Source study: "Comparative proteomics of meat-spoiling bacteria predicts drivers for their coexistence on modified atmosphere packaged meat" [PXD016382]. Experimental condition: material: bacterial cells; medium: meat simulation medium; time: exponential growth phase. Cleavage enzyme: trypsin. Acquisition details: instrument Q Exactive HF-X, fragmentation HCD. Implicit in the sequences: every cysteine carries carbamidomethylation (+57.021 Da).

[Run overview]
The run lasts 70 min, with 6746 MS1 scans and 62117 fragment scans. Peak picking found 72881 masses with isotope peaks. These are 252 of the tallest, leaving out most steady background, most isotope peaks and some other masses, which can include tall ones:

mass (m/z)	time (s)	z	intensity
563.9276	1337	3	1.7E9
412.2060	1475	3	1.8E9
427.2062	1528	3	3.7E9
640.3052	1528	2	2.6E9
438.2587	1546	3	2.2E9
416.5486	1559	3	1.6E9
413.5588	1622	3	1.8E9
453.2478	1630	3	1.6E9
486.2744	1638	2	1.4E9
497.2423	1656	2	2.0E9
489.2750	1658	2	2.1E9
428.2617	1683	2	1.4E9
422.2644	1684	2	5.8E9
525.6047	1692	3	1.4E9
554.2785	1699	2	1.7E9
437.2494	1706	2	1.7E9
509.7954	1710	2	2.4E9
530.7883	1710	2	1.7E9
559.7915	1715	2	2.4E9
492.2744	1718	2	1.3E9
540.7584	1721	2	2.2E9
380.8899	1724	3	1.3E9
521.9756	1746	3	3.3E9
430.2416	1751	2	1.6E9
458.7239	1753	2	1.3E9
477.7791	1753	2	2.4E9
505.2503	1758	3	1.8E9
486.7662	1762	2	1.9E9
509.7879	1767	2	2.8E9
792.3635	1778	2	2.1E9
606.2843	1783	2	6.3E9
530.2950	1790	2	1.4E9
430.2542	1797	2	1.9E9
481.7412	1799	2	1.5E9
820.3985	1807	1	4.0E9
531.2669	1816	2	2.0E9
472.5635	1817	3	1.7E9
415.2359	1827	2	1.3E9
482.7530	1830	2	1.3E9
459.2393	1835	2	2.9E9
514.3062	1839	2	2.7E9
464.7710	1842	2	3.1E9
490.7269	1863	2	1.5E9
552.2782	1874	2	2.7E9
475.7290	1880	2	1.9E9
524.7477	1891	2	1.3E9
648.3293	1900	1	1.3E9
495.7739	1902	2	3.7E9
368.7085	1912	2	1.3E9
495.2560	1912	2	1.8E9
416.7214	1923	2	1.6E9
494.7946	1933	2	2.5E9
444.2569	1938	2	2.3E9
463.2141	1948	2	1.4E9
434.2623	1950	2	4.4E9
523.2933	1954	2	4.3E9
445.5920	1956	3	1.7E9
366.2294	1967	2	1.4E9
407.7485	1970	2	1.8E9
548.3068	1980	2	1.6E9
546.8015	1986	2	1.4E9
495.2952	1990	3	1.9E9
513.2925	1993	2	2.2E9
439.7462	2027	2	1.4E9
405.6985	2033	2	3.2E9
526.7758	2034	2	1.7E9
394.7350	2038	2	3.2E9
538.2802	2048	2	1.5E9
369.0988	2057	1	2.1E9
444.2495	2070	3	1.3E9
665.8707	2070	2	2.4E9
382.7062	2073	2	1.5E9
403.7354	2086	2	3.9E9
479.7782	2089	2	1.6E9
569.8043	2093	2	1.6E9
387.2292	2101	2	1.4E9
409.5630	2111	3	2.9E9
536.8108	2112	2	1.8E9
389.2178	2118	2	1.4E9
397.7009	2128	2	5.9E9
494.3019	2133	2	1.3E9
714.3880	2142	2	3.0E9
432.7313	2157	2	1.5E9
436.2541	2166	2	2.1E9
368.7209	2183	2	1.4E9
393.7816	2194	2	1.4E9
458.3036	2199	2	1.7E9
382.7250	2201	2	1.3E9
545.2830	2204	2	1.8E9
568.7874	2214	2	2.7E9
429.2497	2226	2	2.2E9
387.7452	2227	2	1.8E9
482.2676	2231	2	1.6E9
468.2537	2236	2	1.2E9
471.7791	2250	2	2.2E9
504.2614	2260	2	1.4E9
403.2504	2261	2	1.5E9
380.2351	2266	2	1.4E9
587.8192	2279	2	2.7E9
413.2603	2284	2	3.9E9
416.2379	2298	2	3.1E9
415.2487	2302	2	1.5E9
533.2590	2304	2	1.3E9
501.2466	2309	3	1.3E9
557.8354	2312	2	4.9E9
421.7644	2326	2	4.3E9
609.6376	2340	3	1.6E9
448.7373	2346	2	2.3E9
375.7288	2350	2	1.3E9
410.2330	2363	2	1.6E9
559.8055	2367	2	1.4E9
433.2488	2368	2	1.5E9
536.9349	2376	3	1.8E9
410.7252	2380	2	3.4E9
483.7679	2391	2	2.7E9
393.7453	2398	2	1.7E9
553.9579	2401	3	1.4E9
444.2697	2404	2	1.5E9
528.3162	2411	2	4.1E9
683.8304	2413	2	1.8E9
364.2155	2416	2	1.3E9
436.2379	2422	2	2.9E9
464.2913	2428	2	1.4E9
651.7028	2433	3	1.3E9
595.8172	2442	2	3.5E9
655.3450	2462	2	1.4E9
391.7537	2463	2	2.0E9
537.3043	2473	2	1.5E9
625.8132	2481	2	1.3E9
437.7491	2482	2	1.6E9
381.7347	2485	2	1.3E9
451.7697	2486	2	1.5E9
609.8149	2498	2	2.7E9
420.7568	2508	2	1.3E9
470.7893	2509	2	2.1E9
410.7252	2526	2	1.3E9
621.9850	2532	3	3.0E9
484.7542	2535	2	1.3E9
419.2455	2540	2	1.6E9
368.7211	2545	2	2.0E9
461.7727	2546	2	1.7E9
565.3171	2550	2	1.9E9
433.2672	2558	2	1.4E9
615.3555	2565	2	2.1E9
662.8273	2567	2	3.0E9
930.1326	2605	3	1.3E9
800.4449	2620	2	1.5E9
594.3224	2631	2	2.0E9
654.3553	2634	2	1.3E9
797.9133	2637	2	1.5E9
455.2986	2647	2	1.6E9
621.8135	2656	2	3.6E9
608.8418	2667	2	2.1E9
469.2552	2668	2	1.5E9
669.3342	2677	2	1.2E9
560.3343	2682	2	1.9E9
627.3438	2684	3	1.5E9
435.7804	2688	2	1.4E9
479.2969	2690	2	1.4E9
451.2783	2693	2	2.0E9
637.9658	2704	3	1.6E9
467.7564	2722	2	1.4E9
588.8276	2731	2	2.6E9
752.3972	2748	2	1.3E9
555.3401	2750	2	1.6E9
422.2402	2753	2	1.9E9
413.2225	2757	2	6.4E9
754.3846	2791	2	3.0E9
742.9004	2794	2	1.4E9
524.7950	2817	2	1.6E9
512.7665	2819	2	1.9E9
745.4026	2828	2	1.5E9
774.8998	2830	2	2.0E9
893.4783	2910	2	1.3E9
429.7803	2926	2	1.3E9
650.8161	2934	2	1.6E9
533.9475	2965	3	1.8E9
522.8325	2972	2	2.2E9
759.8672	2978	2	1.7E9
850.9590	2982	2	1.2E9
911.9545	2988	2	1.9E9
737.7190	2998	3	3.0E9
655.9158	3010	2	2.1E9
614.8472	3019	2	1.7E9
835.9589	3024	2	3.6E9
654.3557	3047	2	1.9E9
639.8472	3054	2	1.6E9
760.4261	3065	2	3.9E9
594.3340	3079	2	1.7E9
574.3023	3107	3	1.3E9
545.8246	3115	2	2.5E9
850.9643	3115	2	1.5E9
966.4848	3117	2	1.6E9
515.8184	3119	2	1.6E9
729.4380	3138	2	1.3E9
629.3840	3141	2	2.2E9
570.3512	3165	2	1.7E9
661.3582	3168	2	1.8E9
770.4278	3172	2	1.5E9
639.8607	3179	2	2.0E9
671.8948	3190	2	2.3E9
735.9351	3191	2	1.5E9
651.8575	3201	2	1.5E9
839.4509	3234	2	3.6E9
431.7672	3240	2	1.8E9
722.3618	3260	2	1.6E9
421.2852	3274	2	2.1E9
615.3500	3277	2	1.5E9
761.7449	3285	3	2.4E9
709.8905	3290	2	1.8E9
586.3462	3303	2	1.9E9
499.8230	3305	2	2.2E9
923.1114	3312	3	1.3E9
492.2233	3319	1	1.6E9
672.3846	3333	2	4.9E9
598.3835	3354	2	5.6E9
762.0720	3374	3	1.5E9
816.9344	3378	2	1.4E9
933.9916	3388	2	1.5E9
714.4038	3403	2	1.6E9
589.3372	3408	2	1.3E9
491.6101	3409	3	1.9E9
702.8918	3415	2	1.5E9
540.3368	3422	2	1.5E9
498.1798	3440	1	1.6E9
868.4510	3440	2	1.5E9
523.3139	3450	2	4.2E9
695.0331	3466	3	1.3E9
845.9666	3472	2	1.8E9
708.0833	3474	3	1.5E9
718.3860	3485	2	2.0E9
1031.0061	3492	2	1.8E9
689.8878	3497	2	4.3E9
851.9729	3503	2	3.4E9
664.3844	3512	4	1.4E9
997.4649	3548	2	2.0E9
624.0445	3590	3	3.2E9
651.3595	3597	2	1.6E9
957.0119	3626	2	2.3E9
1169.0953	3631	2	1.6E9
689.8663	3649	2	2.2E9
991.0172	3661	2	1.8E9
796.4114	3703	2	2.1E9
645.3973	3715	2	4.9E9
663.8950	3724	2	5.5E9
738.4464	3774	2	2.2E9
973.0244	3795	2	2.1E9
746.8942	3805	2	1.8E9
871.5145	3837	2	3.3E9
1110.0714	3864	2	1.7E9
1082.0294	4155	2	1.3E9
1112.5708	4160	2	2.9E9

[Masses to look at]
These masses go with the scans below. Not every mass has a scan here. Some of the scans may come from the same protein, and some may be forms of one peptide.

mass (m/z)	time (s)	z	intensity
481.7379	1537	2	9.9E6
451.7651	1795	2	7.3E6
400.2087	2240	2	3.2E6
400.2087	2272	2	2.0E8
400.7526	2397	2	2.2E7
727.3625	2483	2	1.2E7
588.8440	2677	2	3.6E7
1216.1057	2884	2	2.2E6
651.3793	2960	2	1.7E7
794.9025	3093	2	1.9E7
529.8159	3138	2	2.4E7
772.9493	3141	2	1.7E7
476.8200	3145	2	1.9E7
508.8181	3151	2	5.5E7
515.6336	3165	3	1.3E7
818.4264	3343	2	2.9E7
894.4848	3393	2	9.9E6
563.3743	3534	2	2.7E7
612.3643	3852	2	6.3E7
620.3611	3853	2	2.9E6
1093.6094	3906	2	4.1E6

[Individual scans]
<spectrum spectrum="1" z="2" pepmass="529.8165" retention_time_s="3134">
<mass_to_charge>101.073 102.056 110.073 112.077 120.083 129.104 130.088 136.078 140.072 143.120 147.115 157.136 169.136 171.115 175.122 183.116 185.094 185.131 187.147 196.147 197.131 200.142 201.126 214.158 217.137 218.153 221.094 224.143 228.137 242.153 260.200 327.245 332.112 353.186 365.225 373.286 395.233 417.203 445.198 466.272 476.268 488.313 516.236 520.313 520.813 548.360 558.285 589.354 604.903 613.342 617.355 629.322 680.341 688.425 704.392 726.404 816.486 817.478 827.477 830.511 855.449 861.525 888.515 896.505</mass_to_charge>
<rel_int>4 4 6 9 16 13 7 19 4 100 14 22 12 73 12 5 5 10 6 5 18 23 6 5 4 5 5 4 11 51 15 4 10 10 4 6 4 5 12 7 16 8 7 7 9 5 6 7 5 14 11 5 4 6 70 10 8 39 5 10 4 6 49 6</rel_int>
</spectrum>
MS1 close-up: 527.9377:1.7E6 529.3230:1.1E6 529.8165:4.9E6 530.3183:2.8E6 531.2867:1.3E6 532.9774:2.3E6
Top hit: GLALSEDILK, probability 0.99
Protein: ATP-dependent RNA helicase DbpA (dbpA, A0A7Z8D2P5)
What each peak is: y1+ +K 147.12, y2+ +L 260.20, y3+ +I 373.29, y4+ +D 488.31, y5+ +E 617.36, y6+ +S 704.39, y7+ +L 817.48, y8+ +A 888.52, b2+ +GL 171.12, b3+ +A 242.15, y1-H2O+ 129.10, y1-NH3+ 130.09, b3-H2O+ 224.14, a2+ 143.12, a3+ 214.16, precursor-H2O++ 520.81, LA-CO internal 157.14, LS-H2O internal 183.12, LA internal 185.13, LS internal 201.13, SED internal 332.11, LSED internal 445.20, imm. E 102.06
Probable co-eluting peptide: ETTLFTFAK [z=2] - y2+ 218.15, y3+ 365.23, y4+ 466.27, y5+ 613.34, y7+ 827.48

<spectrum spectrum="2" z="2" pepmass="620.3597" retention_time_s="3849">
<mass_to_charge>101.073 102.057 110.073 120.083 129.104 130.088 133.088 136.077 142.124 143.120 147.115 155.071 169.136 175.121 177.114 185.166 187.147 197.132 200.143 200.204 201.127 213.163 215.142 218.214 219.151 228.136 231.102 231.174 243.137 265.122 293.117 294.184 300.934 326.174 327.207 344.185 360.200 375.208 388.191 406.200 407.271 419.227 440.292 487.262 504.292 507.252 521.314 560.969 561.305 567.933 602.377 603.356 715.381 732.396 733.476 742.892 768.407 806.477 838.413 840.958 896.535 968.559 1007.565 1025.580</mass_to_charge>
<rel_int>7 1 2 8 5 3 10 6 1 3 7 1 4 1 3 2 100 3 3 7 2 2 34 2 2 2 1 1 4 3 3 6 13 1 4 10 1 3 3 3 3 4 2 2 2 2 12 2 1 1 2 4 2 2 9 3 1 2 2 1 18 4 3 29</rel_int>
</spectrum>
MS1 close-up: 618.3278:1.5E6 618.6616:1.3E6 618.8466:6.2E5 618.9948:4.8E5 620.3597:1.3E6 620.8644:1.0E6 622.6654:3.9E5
Top hit: TLEYLVNLFK, probability 0.99
Protein: Hypoxanthine phosphoribosyltransferase (hpt, A0A2R8A3R4)
What each peak is: y1+ +K 147.12, y2+ +F 294.18, y3+ +L 407.27, y4+ +N 521.31, y6+ +LV 733.48, y7+ +Y 896.54, y8+ +E 1025.58, b2+ +TL 215.14, b3+ +E 344.19, b4+ +Y 507.25, y1-H2O+ 129.10, y1-NH3+ 130.09, y4-NH3+ 504.29, y5-NH3+ 603.36, y8-H2O+ 1007.57, b2-H2O+ 197.13, b3-H2O+ 326.17, a2+ 187.15, LV-CO internal 185.17, NL-CO internal 200.14, LV internal 213.16, NL internal 228.14, LE internal 243.14, EY-CO internal 265.12, EY internal 293.12, LVN internal 327.21, NLF internal 375.21, LEY-H2O internal 388.19, LEY internal 406.20, LVNL internal 440.29, imm. E 102.06, imm. F 120.08, imm. Y 136.08

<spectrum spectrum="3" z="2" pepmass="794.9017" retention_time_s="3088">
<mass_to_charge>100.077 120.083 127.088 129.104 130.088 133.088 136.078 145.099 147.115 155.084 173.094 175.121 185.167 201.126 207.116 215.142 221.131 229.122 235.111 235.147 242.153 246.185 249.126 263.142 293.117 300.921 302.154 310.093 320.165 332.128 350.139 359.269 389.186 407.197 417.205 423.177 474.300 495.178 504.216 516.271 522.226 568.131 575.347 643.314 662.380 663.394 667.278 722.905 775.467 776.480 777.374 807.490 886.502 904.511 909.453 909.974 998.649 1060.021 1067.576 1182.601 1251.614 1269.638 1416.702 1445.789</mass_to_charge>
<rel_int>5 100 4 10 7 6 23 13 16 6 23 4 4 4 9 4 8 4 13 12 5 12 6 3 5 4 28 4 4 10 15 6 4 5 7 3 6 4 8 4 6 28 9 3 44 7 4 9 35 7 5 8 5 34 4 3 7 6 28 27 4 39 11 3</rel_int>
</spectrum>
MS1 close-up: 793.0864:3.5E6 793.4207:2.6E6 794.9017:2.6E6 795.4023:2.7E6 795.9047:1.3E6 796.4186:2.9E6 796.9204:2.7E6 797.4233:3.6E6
Top hit: ATFSDYEISTDIVK, probability 0.99
Protein: ATP-dependent RNA helicase DbpA (dbpA, A0A7Z8D2P5)
What each peak is: y1+ +K 147.12, y2+ +V 246.19, y3+ +I 359.27, y4+ +D 474.30, y5+ +T 575.35, y6+ +S 662.38, y7+ +I 775.47, y8+ +E 904.51, y9+ +Y 1067.58, y10+ +D 1182.60, y11+ +S 1269.64, y12+ +F 1416.70, b2+ +AT 173.09, b3+ +F 320.17, b4+ +S 407.20, b5+ +D 522.23, y1-H2O+ 129.10, y1-NH3+ 130.09, y8-H2O+ 886.50, b2-H2O+ 155.08, b3-H2O+ 302.15, b4-H2O+ 389.19, b5-H2O+ 504.22, b6-H2O+ 667.28, a2+ 145.10, IS internal 201.13, FS-CO internal 207.12, TF-CO internal 221.13, DI internal 229.12, FS internal 235.11, TF internal 249.13, YE internal 293.12, FSD-H2O internal 332.13, FSD internal 350.14, ISTD internal 417.21, SDYE internal 495.18, imm. F 120.08, imm. Y 136.08

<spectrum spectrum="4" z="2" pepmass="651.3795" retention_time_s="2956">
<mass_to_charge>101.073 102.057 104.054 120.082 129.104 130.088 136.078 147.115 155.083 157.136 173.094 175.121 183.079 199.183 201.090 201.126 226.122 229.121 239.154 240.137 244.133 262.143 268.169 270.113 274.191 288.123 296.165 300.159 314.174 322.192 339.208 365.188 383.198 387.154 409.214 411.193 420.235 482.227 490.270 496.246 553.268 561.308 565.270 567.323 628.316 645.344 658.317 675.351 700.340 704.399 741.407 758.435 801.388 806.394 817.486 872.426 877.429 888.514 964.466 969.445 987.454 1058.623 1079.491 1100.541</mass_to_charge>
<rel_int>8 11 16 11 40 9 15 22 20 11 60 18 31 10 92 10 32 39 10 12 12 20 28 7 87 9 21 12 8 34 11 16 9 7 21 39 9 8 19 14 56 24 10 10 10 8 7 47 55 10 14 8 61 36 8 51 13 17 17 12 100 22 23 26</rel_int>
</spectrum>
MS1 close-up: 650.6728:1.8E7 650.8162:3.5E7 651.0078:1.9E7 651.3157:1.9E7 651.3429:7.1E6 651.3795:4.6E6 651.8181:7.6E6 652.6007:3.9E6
Top hit: DKGLALSEDILK, probability 0.90
Protein: ATP-dependent RNA helicase DbpA (dbpA, A0A7Z8D2P5)
What each peak is: y1+ +K 147.12, y8+ 888.51, y10+ +GL 1058.62, b2+ +DK 244.13, y1-NH3+ 130.09, b2-H2O+ 226.12

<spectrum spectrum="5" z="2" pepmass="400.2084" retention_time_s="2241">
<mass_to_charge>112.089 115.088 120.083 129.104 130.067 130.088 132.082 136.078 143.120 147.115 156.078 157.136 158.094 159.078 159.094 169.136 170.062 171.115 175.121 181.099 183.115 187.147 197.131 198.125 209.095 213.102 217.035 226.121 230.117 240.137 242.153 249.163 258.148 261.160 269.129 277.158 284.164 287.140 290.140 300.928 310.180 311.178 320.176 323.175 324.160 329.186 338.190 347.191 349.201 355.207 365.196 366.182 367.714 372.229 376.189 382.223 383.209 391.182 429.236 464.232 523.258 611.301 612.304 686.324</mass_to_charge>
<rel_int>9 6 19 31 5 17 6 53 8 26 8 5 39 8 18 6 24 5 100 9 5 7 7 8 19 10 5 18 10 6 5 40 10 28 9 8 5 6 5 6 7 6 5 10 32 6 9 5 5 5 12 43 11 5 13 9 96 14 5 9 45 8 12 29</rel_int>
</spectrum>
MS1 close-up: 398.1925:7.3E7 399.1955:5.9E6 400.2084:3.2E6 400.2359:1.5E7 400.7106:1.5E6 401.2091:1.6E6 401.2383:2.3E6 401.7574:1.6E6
Top hit: LYFN[Deamidated]GGK, probability 0.99
Protein: ATP-dependent RNA helicase DbpA (dbpA, A0A7Z8D2P5)
What each peak is: y1+ +K 147.12, y3+ +GG 261.16, y4+ +N[Deamidated] 376.19, y5+ +F 523.26, y6+ +Y 686.32, b2+ +LY 277.16, y1-H2O+ 129.10, y1-NH3+ 130.09, a2+ 249.16, imm. F 120.08, imm. Y 136.08

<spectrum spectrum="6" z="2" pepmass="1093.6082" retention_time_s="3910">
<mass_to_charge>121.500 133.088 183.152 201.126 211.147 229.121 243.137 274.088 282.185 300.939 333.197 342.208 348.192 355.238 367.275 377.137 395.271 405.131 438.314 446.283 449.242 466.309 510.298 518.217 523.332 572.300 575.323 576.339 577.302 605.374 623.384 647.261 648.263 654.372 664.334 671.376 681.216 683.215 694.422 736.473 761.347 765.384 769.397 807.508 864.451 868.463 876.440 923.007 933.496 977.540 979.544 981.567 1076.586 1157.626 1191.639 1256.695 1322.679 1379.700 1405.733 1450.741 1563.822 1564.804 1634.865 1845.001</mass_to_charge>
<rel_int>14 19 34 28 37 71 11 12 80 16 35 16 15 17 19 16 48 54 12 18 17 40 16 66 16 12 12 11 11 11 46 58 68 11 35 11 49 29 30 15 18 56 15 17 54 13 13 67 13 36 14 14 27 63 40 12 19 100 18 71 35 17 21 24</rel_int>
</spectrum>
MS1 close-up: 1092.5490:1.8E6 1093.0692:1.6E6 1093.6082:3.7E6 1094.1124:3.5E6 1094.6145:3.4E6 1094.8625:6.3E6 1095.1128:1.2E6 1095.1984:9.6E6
Top hit: EVIPLALAGMDVIVTSQTGSGK, probability 0.99
Protein: ATP-dependent RNA helicase DbpA (dbpA, A0A7Z8D2P5)
What each peak is: y4+ 348.19, y5+ +T 449.24, y6+ +Q 577.30, y7+ +S 664.33, y8+ +T 765.38, y9+ +V 864.45, y10+ +I 977.54, y12+ +DV 1191.64, y13+ +M 1322.68, y14+ +G 1379.70, y15+ +A 1450.74, y16+ +L 1563.82, y17+ +A 1634.87, y19+ +PL 1845.00, y19++ 923.01, y20++ +I 979.54, b2+ +EV 229.12, b3+ +I 342.21, b6+ +PLA 623.38, b7+ +L 736.47, b8+ +A 807.51, b6-H2O+ 605.37, a2+ 201.13, IP-CO internal 183.15, IP internal 211.15, PLA internal 282.19, IPLA internal 395.27, PLALA internal 466.31, PLALAG internal 523.33

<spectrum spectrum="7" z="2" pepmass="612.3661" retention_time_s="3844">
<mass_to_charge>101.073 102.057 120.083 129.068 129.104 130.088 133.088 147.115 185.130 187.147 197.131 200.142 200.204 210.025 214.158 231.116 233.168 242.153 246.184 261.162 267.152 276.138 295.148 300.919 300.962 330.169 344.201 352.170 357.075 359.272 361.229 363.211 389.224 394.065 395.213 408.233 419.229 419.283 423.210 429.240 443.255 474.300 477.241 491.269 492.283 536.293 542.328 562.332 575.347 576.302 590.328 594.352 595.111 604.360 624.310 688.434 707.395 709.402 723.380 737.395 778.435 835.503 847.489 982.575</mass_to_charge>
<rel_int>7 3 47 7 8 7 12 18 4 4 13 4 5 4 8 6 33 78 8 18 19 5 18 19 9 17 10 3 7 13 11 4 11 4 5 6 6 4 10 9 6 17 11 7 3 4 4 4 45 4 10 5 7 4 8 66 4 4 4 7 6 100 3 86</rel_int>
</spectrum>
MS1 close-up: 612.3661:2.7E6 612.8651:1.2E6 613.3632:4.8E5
Top hit: GAIFFITDLVK, probability 0.99
Protein: Hypoxanthine phosphoribosyltransferase (hpt, A0A2R8A3R4)
What each peak is: y1+ +K 147.12, y2+ +V 246.18, y3+ +L 359.27, y4+ +D 474.30, y5+ +T 575.35, y6+ +I 688.43, y7+ +F 835.50, y8+ +F 982.58, b2+ +GA 129.07, b3+ +I 242.15, b4+ +F 389.22, b5+ +F 536.29, y1-H2O+ 129.10, y1-NH3+ 130.09, a2+ 101.07, a3+ 214.16, a4+ 361.23, AI internal 185.13, IF-CO internal 233.17, IF internal 261.16, FF-CO internal 267.15, FF internal 295.15, ITD internal 330.17, IFF internal 408.23, TDLV internal 429.24, ITDL internal 443.26, FITD internal 477.24, imm. F 120.08

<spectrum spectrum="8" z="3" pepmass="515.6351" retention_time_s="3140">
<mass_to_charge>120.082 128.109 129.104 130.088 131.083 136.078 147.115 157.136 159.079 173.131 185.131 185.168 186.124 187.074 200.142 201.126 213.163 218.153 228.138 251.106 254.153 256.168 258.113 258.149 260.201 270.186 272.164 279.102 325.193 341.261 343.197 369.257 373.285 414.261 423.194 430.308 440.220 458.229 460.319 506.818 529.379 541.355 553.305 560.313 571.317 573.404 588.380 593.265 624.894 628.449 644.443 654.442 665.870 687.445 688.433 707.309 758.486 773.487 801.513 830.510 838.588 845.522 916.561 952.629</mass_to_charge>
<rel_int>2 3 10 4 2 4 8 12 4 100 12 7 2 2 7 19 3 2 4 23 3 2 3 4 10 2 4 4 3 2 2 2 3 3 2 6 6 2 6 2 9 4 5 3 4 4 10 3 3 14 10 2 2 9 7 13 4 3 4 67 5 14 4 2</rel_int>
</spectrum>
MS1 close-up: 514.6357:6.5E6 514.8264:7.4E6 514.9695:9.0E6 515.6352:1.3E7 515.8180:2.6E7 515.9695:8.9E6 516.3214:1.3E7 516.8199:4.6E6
Top hit: DYEGKNPLVVGILK, probability 0.99
Protein: Hypoxanthine phosphoribosyltransferase (hpt, A0A2R8A3R4)
What each peak is: y1+ +K 147.12, y2+ +L 260.20, y3+ +I 373.29, y4+ +G 430.31, y5+ +V 529.38, y6+ +V 628.45, y8+ +PL 838.59, y9+ +N 952.63, b2+ +DY 279.10, b5+ +EGK 593.27, b6+ +N 707.31, y1-H2O+ 129.10, y1-NH3+ 130.09, y12-H2O++ 624.89, a2+ 251.11, VVG internal 256.17, VGI internal 270.19, NPL internal 325.19, LVVG internal 369.26, imm. Y 136.08
Probable co-eluting peptide: SIGEAISILK [z=2] - b2+ 201.13, b3+ 258.15, b5+ 458.23, y4+ 460.32, b6+ 571.32, y5+ 573.40, y6+ 644.44, y7+ 773.49, y8+ 830.51

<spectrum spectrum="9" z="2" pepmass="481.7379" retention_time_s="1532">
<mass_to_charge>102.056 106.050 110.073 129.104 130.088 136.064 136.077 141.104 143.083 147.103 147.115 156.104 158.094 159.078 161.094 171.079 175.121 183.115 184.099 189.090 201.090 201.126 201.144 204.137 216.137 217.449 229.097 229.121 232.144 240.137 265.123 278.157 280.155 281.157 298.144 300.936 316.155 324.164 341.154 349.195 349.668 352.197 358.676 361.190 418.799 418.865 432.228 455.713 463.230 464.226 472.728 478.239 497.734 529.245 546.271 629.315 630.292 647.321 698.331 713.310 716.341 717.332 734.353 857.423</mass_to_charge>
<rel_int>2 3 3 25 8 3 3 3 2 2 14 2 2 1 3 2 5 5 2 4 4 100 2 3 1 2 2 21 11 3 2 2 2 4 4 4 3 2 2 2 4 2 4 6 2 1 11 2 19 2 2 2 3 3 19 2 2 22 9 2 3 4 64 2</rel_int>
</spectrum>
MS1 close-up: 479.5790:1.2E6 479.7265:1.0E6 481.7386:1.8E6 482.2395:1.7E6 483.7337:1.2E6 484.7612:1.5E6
Top hit: DLSTNAEGR, probability 0.99
Protein: Hypoxanthine phosphoribosyltransferase (hpt, A0A2R8A3R4)
What each peak is: y1+ +R 175.12, y2+ +G 232.14, y3+ +E 361.19, y4+ +A 432.23, y5+ +N 546.27, y6+ +T 647.32, y6++ 324.16, y7+ +S 734.35, b2+ +DL 229.12, b3+ +S 316.16, y1-NH3+ 158.09, y5-NH3+ 529.25, y5-NH3++ 265.12, y6-H2O+ 629.32, y6-NH3+ 630.29, y7-H2O+ 716.34, y7-NH3+ 717.33, y7-H2O++ 358.68, b3-H2O+ 298.14, a2+ 201.13, precursor-H2O++ 472.73, ST-CO internal 161.09, ST-H2O internal 171.08, ST internal 189.09, AE internal 201.09, imm. E 102.06

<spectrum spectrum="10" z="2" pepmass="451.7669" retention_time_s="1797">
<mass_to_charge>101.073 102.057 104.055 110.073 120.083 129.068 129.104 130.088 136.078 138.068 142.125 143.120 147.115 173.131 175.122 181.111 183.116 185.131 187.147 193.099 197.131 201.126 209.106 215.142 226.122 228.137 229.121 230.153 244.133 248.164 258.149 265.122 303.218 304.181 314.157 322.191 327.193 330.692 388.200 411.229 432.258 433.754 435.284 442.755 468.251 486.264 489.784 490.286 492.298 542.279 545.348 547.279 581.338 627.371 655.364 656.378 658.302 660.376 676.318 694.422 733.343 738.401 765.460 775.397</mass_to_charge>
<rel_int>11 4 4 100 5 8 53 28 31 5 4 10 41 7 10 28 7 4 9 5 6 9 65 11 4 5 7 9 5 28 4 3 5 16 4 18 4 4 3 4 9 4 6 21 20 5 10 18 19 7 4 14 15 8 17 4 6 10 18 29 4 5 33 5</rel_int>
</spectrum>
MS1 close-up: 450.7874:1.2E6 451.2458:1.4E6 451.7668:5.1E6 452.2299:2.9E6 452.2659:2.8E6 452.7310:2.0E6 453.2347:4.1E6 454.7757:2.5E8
Top hit: HAIIGYTK, probability 0.99
Protein: 3-oxoacyl-ACP reductase (CKN69_03225, A0A7Z8D0P8)
What each peak is: y1+ +K 147.12, y2+ +T 248.16, y3+ +Y 411.23, y4+ +G 468.25, y5+ +I 581.34, y6+ +I 694.42, y7+ +A 765.46, b2+ +HA 209.11, b3+ +I 322.19, b5+ +IG 492.30, b6+ +Y 655.36, y1-H2O+ 129.10, y1-NH3+ 130.09, y2-H2O+ 230.15, b3-H2O+ 304.18, b7-H2O+ 738.40, a2+ 181.11, a6+ 627.37, precursor-H2O++ 442.76, AI internal 185.13, YT internal 265.12, imm. H 110.07, imm. Y 136.08

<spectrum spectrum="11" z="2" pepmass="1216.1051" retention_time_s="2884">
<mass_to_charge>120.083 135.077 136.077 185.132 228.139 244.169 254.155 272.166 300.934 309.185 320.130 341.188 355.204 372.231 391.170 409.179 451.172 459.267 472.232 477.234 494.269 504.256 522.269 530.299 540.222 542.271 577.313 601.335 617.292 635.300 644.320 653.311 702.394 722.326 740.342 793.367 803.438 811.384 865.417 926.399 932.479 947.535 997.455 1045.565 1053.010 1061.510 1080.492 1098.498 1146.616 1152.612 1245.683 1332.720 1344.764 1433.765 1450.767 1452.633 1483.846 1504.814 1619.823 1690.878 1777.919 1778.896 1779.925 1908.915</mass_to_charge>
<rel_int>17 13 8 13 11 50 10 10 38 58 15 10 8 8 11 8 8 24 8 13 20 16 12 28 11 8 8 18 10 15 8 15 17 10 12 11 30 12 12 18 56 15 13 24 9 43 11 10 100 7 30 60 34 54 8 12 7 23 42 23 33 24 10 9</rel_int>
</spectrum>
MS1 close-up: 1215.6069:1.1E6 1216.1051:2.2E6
Top hit: LASSYMSADATSVTIETTAASQPK as its M+1 isotope, probability 0.99
Protein: ATP-dependent RNA helicase DbpA (dbpA, A0A7Z8D2P5)
What each peak is: y2+ +PK 244.17, y3+ +Q 372.23, y4+ +S 459.27, y5+ +A 530.30, y6+ +A 601.34, y7+ +T 702.39, y8+ +T 803.44, y9+ +E 932.48, y10+ +I 1045.57, y11+ +T 1146.62, y12+ +V 1245.68, y13+ +S 1332.72, y14+ +T 1433.77, y15+ +A 1504.81, y16+ +D 1619.82, y17+ +A 1690.88, y18+ +S 1777.92, y19+ +M 1908.92, b2+ +LA 185.13, b3+ +S 272.17, b5+ +SY 522.27, b6+ +M 653.31, b7+ +S 740.34, b8+ +A 811.38, b9+ +D 926.40, b10+ +A 997.46, b11+ +T 1098.50, y3-NH3+ 355.20, b3-H2O+ 254.16, b4-H2O+ 341.19, b5-H2O+ 504.26, b6-H2O+ 635.30, b7-H2O+ 722.33, b8-H2O+ 793.37, b11-H2O+ 1080.49, a5+ 494.27, ASSY internal 409.18, imm. Y 136.08

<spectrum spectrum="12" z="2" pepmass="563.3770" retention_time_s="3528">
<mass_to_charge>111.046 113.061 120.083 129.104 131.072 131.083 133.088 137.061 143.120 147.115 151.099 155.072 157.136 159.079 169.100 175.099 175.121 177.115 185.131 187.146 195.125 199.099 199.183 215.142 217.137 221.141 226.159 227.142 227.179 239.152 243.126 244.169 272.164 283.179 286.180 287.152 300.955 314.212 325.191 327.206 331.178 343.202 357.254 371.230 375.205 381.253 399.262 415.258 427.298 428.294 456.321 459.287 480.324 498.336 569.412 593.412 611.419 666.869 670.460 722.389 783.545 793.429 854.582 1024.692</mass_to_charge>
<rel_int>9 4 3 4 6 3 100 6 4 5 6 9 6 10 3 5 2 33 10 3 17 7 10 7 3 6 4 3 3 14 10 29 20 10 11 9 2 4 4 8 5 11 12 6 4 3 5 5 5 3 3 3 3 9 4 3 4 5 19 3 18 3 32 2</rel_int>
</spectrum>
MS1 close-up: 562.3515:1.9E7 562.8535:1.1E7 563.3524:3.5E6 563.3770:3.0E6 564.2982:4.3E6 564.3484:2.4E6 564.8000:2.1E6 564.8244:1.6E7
Top hit: TGIALTLVLPK, probability 0.90
Protein: ATP-dependent RNA helicase DbpA (dbpA, A0A7Z8D2P5)
What each peak is: y1+ +K 147.12, y2+ +P 244.17, y3+ +L 357.25, y4+ +V 456.32, y5+ +L 569.41, y6+ +T 670.46, y7+ +L 783.55, y8+ +A 854.58, y10+ +GI 1024.69, b2+ +TG 159.08, b3+ +I 272.16, b4+ +A 343.20, y1-H2O+ 129.10, y2-H2O+ 226.16, y2-NH3+ 227.14, b4-H2O+ 325.19, a2+ 131.08, ALT internal 286.18, TLV internal 314.21, LTLV internal 427.30

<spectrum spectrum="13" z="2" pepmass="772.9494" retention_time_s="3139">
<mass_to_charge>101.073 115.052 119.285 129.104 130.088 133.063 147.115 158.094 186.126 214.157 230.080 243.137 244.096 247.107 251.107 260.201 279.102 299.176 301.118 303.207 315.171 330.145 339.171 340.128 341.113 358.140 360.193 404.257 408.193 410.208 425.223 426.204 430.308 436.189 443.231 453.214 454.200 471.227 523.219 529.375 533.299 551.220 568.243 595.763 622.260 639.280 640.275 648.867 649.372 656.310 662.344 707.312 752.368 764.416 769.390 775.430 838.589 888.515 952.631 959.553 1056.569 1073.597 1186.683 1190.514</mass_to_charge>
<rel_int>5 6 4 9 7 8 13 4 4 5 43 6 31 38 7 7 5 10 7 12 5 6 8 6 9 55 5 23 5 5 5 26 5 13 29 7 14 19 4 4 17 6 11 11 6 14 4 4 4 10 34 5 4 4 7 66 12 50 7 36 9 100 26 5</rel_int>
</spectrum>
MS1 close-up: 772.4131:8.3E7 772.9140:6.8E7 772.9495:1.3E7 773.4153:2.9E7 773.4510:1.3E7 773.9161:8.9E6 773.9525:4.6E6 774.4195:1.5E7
Same neutral mass as scan 8, at another charge and at about the same time. The peaks in common include scan 8's b2+, b6+, y1+, y2+, y4+, y5+, y8+ and y9+.
Top hit: DYEGKNPLVVGILK, probability 0.90
Protein: Hypoxanthine phosphoribosyltransferase (hpt, A0A2R8A3R4)
What each peak is: y1+ +K 147.12, y2+ +L 260.20, y4+ +GI 430.31, y5+ +V 529.38, y8+ +PLV 838.59, y9+ +N 952.63, b2+ +DY 279.10, b6+ 707.31, y1-H2O+ 129.10, y1-NH3+ 130.09, a2+ 251.11
Probable co-eluting peptide: GGDQINAIIEETGVK [z=2] - b2+ 115.05, b3+ 230.08, y3+ 303.21, b4+ 358.14, y4+ 404.26, b5+ 471.23, y5+ 533.30, b7+ 656.31, y6+ 662.34, b8+ 769.39, y7+ 775.43, y8+ 888.52, y9+ 959.55, y10+ 1073.60, y11+ 1186.68

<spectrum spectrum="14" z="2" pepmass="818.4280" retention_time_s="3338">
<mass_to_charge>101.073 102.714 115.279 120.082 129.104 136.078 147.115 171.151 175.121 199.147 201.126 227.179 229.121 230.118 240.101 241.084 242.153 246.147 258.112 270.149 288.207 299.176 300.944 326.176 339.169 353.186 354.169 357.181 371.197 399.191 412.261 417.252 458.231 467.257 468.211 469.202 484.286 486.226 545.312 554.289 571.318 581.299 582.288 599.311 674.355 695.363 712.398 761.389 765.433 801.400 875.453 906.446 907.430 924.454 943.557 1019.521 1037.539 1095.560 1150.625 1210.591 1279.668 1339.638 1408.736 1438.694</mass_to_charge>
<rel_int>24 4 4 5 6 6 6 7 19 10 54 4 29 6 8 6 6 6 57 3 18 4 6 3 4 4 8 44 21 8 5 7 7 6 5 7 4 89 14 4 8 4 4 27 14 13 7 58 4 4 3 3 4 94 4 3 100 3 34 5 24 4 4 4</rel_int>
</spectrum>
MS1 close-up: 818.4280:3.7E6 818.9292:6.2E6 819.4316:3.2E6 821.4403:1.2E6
Top hit: DIQEILYSEQELR, probability 0.99
Protein: Hypoxanthine phosphoribosyltransferase (hpt, A0A2R8A3R4)
What each peak is: y1+ +R 175.12, y2+ +L 288.21, y3+ +E 417.25, y4+ +Q 545.31, y5+ +E 674.36, y6+ +S 761.39, y7+ +Y 924.45, y8+ +L 1037.54, y9+ +I 1150.63, y10+ +E 1279.67, b2+ +DI 229.12, b3+ +Q 357.18, b4+ +E 486.23, b5+ +I 599.31, b6+ +L 712.40, y7-H2O+ 906.45, y7-NH3+ 907.43, y8-H2O+ 1019.52, b3-H2O+ 339.17, b4-H2O+ 468.21, b4-NH3+ 469.20, b5-H2O+ 581.30, b5-NH3+ 582.29, b6-NH3+ 695.36, a2+ 201.13, a4+ 458.23, a5+ 571.32, IL internal 227.18, QE-CO internal 230.12, QE-H2O internal 240.10, IQ internal 242.15, QE internal 258.11, IQE-H2O internal 353.19, IQE internal 371.20, IQEI internal 484.29, imm. Q 101.07, imm. Y 136.08

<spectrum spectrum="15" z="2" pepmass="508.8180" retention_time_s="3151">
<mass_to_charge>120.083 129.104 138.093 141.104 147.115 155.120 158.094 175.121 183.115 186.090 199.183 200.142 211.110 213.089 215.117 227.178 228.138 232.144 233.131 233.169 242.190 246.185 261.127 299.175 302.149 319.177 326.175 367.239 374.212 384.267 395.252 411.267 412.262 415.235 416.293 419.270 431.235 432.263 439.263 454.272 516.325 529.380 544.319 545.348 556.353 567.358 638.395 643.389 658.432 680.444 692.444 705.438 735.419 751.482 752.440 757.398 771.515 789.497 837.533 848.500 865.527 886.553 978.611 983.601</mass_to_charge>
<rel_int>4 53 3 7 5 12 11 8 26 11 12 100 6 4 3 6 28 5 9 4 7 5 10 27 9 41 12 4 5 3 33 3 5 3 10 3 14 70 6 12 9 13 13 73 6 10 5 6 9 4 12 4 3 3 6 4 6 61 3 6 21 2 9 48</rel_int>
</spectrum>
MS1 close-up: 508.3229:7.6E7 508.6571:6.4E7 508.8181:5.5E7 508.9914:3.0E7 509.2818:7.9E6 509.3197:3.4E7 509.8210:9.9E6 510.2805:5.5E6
Top hit: NLPYIGIVK, probability 0.99
Protein: Hypoxanthine phosphoribosyltransferase (hpt, A0A2R8A3R4)
What each peak is: y1+ +K 147.12, y2+ +V 246.19, y4+ +GI 416.29, y5+ +I 529.38, y6+ +Y 692.44, y7+ +P 789.50, y7++ 395.25, b2+ +NL 228.14, y1-H2O+ 129.10, b2-NH3+ 211.11, a2+ 200.14, LPY internal 374.21, PYIG internal 431.24, PYIGI internal 544.32, PYIGIV internal 643.39
Probable co-eluting peptide: INALKPDLIIISGR [z=3] - y1+ 175.12, y2+ 232.14, b3+ 299.18, y3+ 319.18, b4+ 412.26, y4+ 432.26, y5+ 545.35, y6+ 658.43, b7+ 752.44, y7+ 771.52, b8+ 865.53, y8+ 886.55, b9+ 978.61, y9+ 983.60

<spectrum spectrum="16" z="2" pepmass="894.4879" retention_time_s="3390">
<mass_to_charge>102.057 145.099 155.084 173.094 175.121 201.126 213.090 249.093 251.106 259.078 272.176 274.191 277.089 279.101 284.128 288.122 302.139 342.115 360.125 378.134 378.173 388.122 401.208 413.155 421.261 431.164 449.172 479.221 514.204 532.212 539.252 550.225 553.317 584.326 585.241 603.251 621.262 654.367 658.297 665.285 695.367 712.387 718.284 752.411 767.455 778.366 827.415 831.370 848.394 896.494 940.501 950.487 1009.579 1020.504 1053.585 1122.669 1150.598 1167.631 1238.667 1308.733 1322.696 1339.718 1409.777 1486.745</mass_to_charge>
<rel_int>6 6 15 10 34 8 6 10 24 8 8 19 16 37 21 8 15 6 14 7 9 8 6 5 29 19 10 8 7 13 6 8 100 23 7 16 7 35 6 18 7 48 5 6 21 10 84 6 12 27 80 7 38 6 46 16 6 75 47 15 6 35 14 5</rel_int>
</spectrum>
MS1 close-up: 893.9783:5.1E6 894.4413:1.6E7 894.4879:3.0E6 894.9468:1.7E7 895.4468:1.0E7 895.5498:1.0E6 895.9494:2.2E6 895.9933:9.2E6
Top hit: DYVTGEILEITPPSPR as its M+1 isotope, probability 0.90
Protein: ATP-dependent RNA helicase DbpA (dbpA, A0A7Z8D2P5)
What each peak is: y1+ +R 175.12, y2+ +P 272.18, y5+ +PPS 553.32, y6+ +T 654.37, y7+ +I 767.46, y8+ +E 896.49, y9+ +L 1009.58, y10+ +I 1122.67, y12+ +GE 1308.73, y13+ +T 1409.78, b2+ +DY 279.10, b3+ +V 378.17, b4+ +T 479.22, b6+ +GE 665.29, b7+ +I 778.37, b9+ +LE 1020.50, a2+ 251.11, TGE internal 288.12, TGEI internal 401.21, imm. E 102.06

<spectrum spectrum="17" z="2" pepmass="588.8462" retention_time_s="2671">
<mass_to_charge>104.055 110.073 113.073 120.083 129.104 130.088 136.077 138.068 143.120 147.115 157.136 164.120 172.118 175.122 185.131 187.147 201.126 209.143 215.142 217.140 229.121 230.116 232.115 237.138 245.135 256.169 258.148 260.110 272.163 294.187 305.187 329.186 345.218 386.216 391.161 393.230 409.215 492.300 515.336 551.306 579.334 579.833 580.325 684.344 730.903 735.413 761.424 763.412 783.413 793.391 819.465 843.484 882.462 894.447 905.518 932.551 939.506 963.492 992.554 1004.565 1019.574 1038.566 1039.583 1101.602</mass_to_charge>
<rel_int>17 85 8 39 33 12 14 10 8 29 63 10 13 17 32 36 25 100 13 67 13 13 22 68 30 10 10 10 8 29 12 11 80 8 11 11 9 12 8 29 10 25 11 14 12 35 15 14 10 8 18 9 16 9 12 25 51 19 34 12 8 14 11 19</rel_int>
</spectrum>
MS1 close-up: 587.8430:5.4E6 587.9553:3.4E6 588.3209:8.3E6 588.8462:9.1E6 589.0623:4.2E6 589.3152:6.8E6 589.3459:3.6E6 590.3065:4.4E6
Top hit: ALSGLGYAVPTK, probability 0.90
Protein: ATP-dependent RNA helicase DbpA (dbpA, A0A7Z8D2P5)
What each peak is: y1+ +K 147.12, y3+ +PT 345.22, y7+ 735.41, y9+ +GL 905.52, y10+ +S 992.55, b2+ +AL 185.13, b3+ +S 272.16, b4+ +G 329.19, y1-H2O+ 129.10, y1-NH3+ 130.09, a2+ 157.14, precursor-H2O++ 579.83, precursor-NH3++ 580.33, LSG internal 258.15, imm. Y 136.08
Probable co-eluting peptide: HVGVVFQDFK [z=2] - b2+ 237.14, y2+ 294.19, b4+ 393.23, y3+ 409.22, b5+ 492.30, y5+ 684.34, y6+ 783.41, b8+ 882.46, y8+ 939.51

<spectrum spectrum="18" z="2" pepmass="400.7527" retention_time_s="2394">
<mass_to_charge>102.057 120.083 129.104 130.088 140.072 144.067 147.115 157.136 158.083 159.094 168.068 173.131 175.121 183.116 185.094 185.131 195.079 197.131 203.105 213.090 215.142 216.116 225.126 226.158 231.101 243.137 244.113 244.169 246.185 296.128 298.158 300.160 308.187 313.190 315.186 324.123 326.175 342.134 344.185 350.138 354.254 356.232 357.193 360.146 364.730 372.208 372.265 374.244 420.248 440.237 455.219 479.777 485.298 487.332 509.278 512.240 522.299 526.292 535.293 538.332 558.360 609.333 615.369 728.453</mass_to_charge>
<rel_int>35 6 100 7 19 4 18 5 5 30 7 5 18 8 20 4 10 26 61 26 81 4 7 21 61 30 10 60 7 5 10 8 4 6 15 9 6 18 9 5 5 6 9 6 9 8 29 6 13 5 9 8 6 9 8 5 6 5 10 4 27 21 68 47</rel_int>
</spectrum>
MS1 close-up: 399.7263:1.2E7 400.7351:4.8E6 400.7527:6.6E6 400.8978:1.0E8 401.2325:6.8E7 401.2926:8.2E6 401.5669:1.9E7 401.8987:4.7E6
Top hit: ELALQVK, probability 0.80
Protein: ATP-dependent RNA helicase DbpA (dbpA, A0A7Z8D2P5), if the peptide is right
What each peak is: y1+ +K 147.12, y2+ +V 246.19, y3+ +Q 374.24, y4+ +L 487.33, y4++ 244.17, b2+ +EL 243.14, y1-H2O+ 129.10, y1-NH3+ 130.09, y3-H2O+ 356.23, b2-H2O+ 225.13, a1+ 102.06, a2+ 215.14, ALQ internal 313.19
Probable co-eluting peptide: LETELGWKPK [z=3] - b3+ 344.19, y3+ 372.27, y5+ 615.37, y6+ 728.45

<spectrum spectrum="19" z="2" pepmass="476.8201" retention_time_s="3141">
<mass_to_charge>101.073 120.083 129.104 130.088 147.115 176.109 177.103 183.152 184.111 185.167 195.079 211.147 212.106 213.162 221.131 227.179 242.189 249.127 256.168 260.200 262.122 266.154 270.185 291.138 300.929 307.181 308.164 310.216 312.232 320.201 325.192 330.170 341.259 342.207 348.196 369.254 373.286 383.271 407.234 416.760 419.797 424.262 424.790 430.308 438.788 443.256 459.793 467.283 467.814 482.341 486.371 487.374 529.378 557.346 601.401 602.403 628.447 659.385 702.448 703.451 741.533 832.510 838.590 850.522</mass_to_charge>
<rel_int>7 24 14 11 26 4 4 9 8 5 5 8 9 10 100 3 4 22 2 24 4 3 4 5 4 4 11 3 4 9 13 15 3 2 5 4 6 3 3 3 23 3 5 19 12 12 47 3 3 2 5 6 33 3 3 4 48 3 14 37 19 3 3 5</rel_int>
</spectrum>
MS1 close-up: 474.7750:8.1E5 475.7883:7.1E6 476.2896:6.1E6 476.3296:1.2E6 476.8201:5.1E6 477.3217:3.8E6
Relative to scan 8, the neutral mass is about 592.26 Da lighter. The peaks in common include that scan's y1+, y2+, y3+, y4+, y5+, y6+ and y8+.
Top hit: NPLVVGILK, probability 0.99
Protein: Hypoxanthine phosphoribosyltransferase (hpt, A0A2R8A3R4)
What each peak is: y1+ +K 147.12, y2+ +L 260.20, y3+ +I 373.29, y4+ +G 430.31, y5+ +V 529.38, y6+ +V 628.45, y7+ +L 741.53, y8+ +P 838.59, y8++ 419.80, b2+ +NP 212.11, b3+ +L 325.19, b4+ +V 424.26, y1-H2O+ 129.10, y1-NH3+ 130.09, y2-H2O+ 242.19, b2-NH3+ 195.08, b3-H2O+ 307.18, b3-NH3+ 308.16, b4-NH3+ 407.23, a2+ 184.11, precursor-H2O++ 467.81, VVG internal 256.17, VGI internal 270.19, PLV internal 310.22, LVV internal 312.23, LVVG internal 369.25, VGIL internal 383.27

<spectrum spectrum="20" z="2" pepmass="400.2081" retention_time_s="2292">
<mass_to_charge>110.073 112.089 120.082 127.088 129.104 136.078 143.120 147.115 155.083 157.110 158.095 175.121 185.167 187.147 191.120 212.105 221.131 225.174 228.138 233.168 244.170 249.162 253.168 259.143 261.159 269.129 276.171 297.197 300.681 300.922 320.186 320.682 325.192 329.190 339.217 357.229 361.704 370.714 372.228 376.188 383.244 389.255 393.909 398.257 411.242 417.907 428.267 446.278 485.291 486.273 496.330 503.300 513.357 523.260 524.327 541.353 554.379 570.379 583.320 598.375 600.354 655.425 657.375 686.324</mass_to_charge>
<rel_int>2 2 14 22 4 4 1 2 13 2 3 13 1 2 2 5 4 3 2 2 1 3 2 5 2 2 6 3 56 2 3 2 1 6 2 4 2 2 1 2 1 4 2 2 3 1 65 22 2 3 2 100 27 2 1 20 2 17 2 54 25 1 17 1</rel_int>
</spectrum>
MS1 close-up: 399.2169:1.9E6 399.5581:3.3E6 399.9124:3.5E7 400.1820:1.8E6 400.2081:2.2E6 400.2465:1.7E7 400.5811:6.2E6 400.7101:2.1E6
Same precursor as scan 5. Shared peaks include scan 5's y1+, y3+, y4+, y5+ and y6+.
Top hit: LYFN[Deamidated]GGK, probability 0.80
Protein: ATP-dependent RNA helicase DbpA (dbpA, A0A7Z8D2P5), if the peptide is right
What each peak is: y1+ +K 147.12, y3+ +GG 261.16, y4+ +N[Deamidated] 376.19, y5+ +F 523.26, y6+ +Y 686.32, y1-H2O+ 129.10, a2+ 249.16, imm. F 120.08, imm. Y 136.08

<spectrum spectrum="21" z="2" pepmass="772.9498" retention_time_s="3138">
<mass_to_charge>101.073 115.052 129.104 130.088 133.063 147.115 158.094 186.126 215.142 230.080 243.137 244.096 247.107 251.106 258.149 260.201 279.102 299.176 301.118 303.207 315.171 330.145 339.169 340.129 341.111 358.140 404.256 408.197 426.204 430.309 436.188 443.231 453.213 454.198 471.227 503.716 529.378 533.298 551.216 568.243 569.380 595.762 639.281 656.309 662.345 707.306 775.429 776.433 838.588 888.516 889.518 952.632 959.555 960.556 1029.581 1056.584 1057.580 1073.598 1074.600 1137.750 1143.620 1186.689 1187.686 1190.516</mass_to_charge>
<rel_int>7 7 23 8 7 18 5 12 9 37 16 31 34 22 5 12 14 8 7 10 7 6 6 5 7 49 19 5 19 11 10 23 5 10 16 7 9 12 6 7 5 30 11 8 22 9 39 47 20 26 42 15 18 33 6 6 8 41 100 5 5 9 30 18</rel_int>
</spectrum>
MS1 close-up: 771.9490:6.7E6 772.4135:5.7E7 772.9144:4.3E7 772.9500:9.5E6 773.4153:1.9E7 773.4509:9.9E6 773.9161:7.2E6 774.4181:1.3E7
Same precursor as scan 13 and at about the same time. Shared peaks include scan 13's b2+, b6+, y1+, y2+, y4+, y5+, y8+ and y9+.
Top hit: DYEGKNPLVVGILK, probability 0.90
Protein: Hypoxanthine phosphoribosyltransferase (hpt, A0A2R8A3R4)
What each peak is: y1+ +K 147.12, y2+ +L 260.20, y4+ +GI 430.31, y5+ +V 529.38, y8+ +PLV 838.59, y9+ +N 952.63, y11+ +GK 1137.75, y11++ 569.38, b2+ +DY 279.10, b6+ 707.31, y1-H2O+ 129.10, y1-NH3+ 130.09, a2+ 251.11
Probable co-eluting peptide: GGDQINAIIEETGVK [z=2] - b2+ 115.05, b3+ 230.08, y3+ 303.21, b4+ 358.14, y4+ 404.26, b5+ 471.23, y5+ 533.30, b7+ 656.31, y6+ 662.35, y7+ 775.43, y8+ 888.52, y9+ 959.56, y10+ 1073.60, y11+ 1186.69

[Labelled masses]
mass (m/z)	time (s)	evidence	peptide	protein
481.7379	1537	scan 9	DLSTNAEGR	hpt
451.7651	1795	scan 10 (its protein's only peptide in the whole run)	HAIIGYTK	3-oxoacyl-ACP reductase (A0A7Z8D0P8) (rests on one peptide)
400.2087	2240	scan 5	LYFN[Deamidated]GGK	dbpA
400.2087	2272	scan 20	LYFN[Deamidated]GGK (uncertain)	dbpA, if the peptide is right
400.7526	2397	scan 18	ELALQVK (uncertain)	dbpA, if the peptide is right
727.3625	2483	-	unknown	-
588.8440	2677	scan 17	ALSGLGYAVPTK	dbpA
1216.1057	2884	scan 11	LASSYMSADATSVTIETTAASQPK as its M+1 isotope	dbpA
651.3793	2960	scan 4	DKGLALSEDILK	dbpA
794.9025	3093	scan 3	ATFSDYEISTDIVK	dbpA
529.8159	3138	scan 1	GLALSEDILK	dbpA
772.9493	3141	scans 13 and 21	DYEGKNPLVVGILK	hpt
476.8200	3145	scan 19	NPLVVGILK	hpt
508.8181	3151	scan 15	NLPYIGIVK	hpt
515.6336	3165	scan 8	DYEGKNPLVVGILK	hpt
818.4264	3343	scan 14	DIQEILYSEQELR	hpt
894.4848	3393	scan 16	DYVTGEILEITPPSPR as its M+1 isotope	dbpA
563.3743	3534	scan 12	TGIALTLVLPK	dbpA
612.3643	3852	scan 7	GAIFFITDLVK	hpt
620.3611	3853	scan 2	TLEYLVNLFK	hpt
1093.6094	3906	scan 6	EVIPLALAGMDVIVTSQTGSGK	dbpA

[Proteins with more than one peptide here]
- Scans 1, 3, 4, 5, 6, 11, 12, 16 and 17: 9 peptides of ATP-dependent RNA helicase DbpA (dbpA, A0A7Z8D2P5). These scans cover residues 4-29, 33-54, 195-218, 341-351, 361-376 and 398-416 of its 483 residues. Scans 18 and 20 may belong here too.
- Scans 2, 7, 8, 9, 13, 14, 15, 19 and 21: 7 peptides of Hypoxanthine phosphoribosyltransferase (hpt, A0A2R8A3R4). These scans cover residues 4-16, 29-53, 84-92, 106-115 and 165-173 of its 178 residues.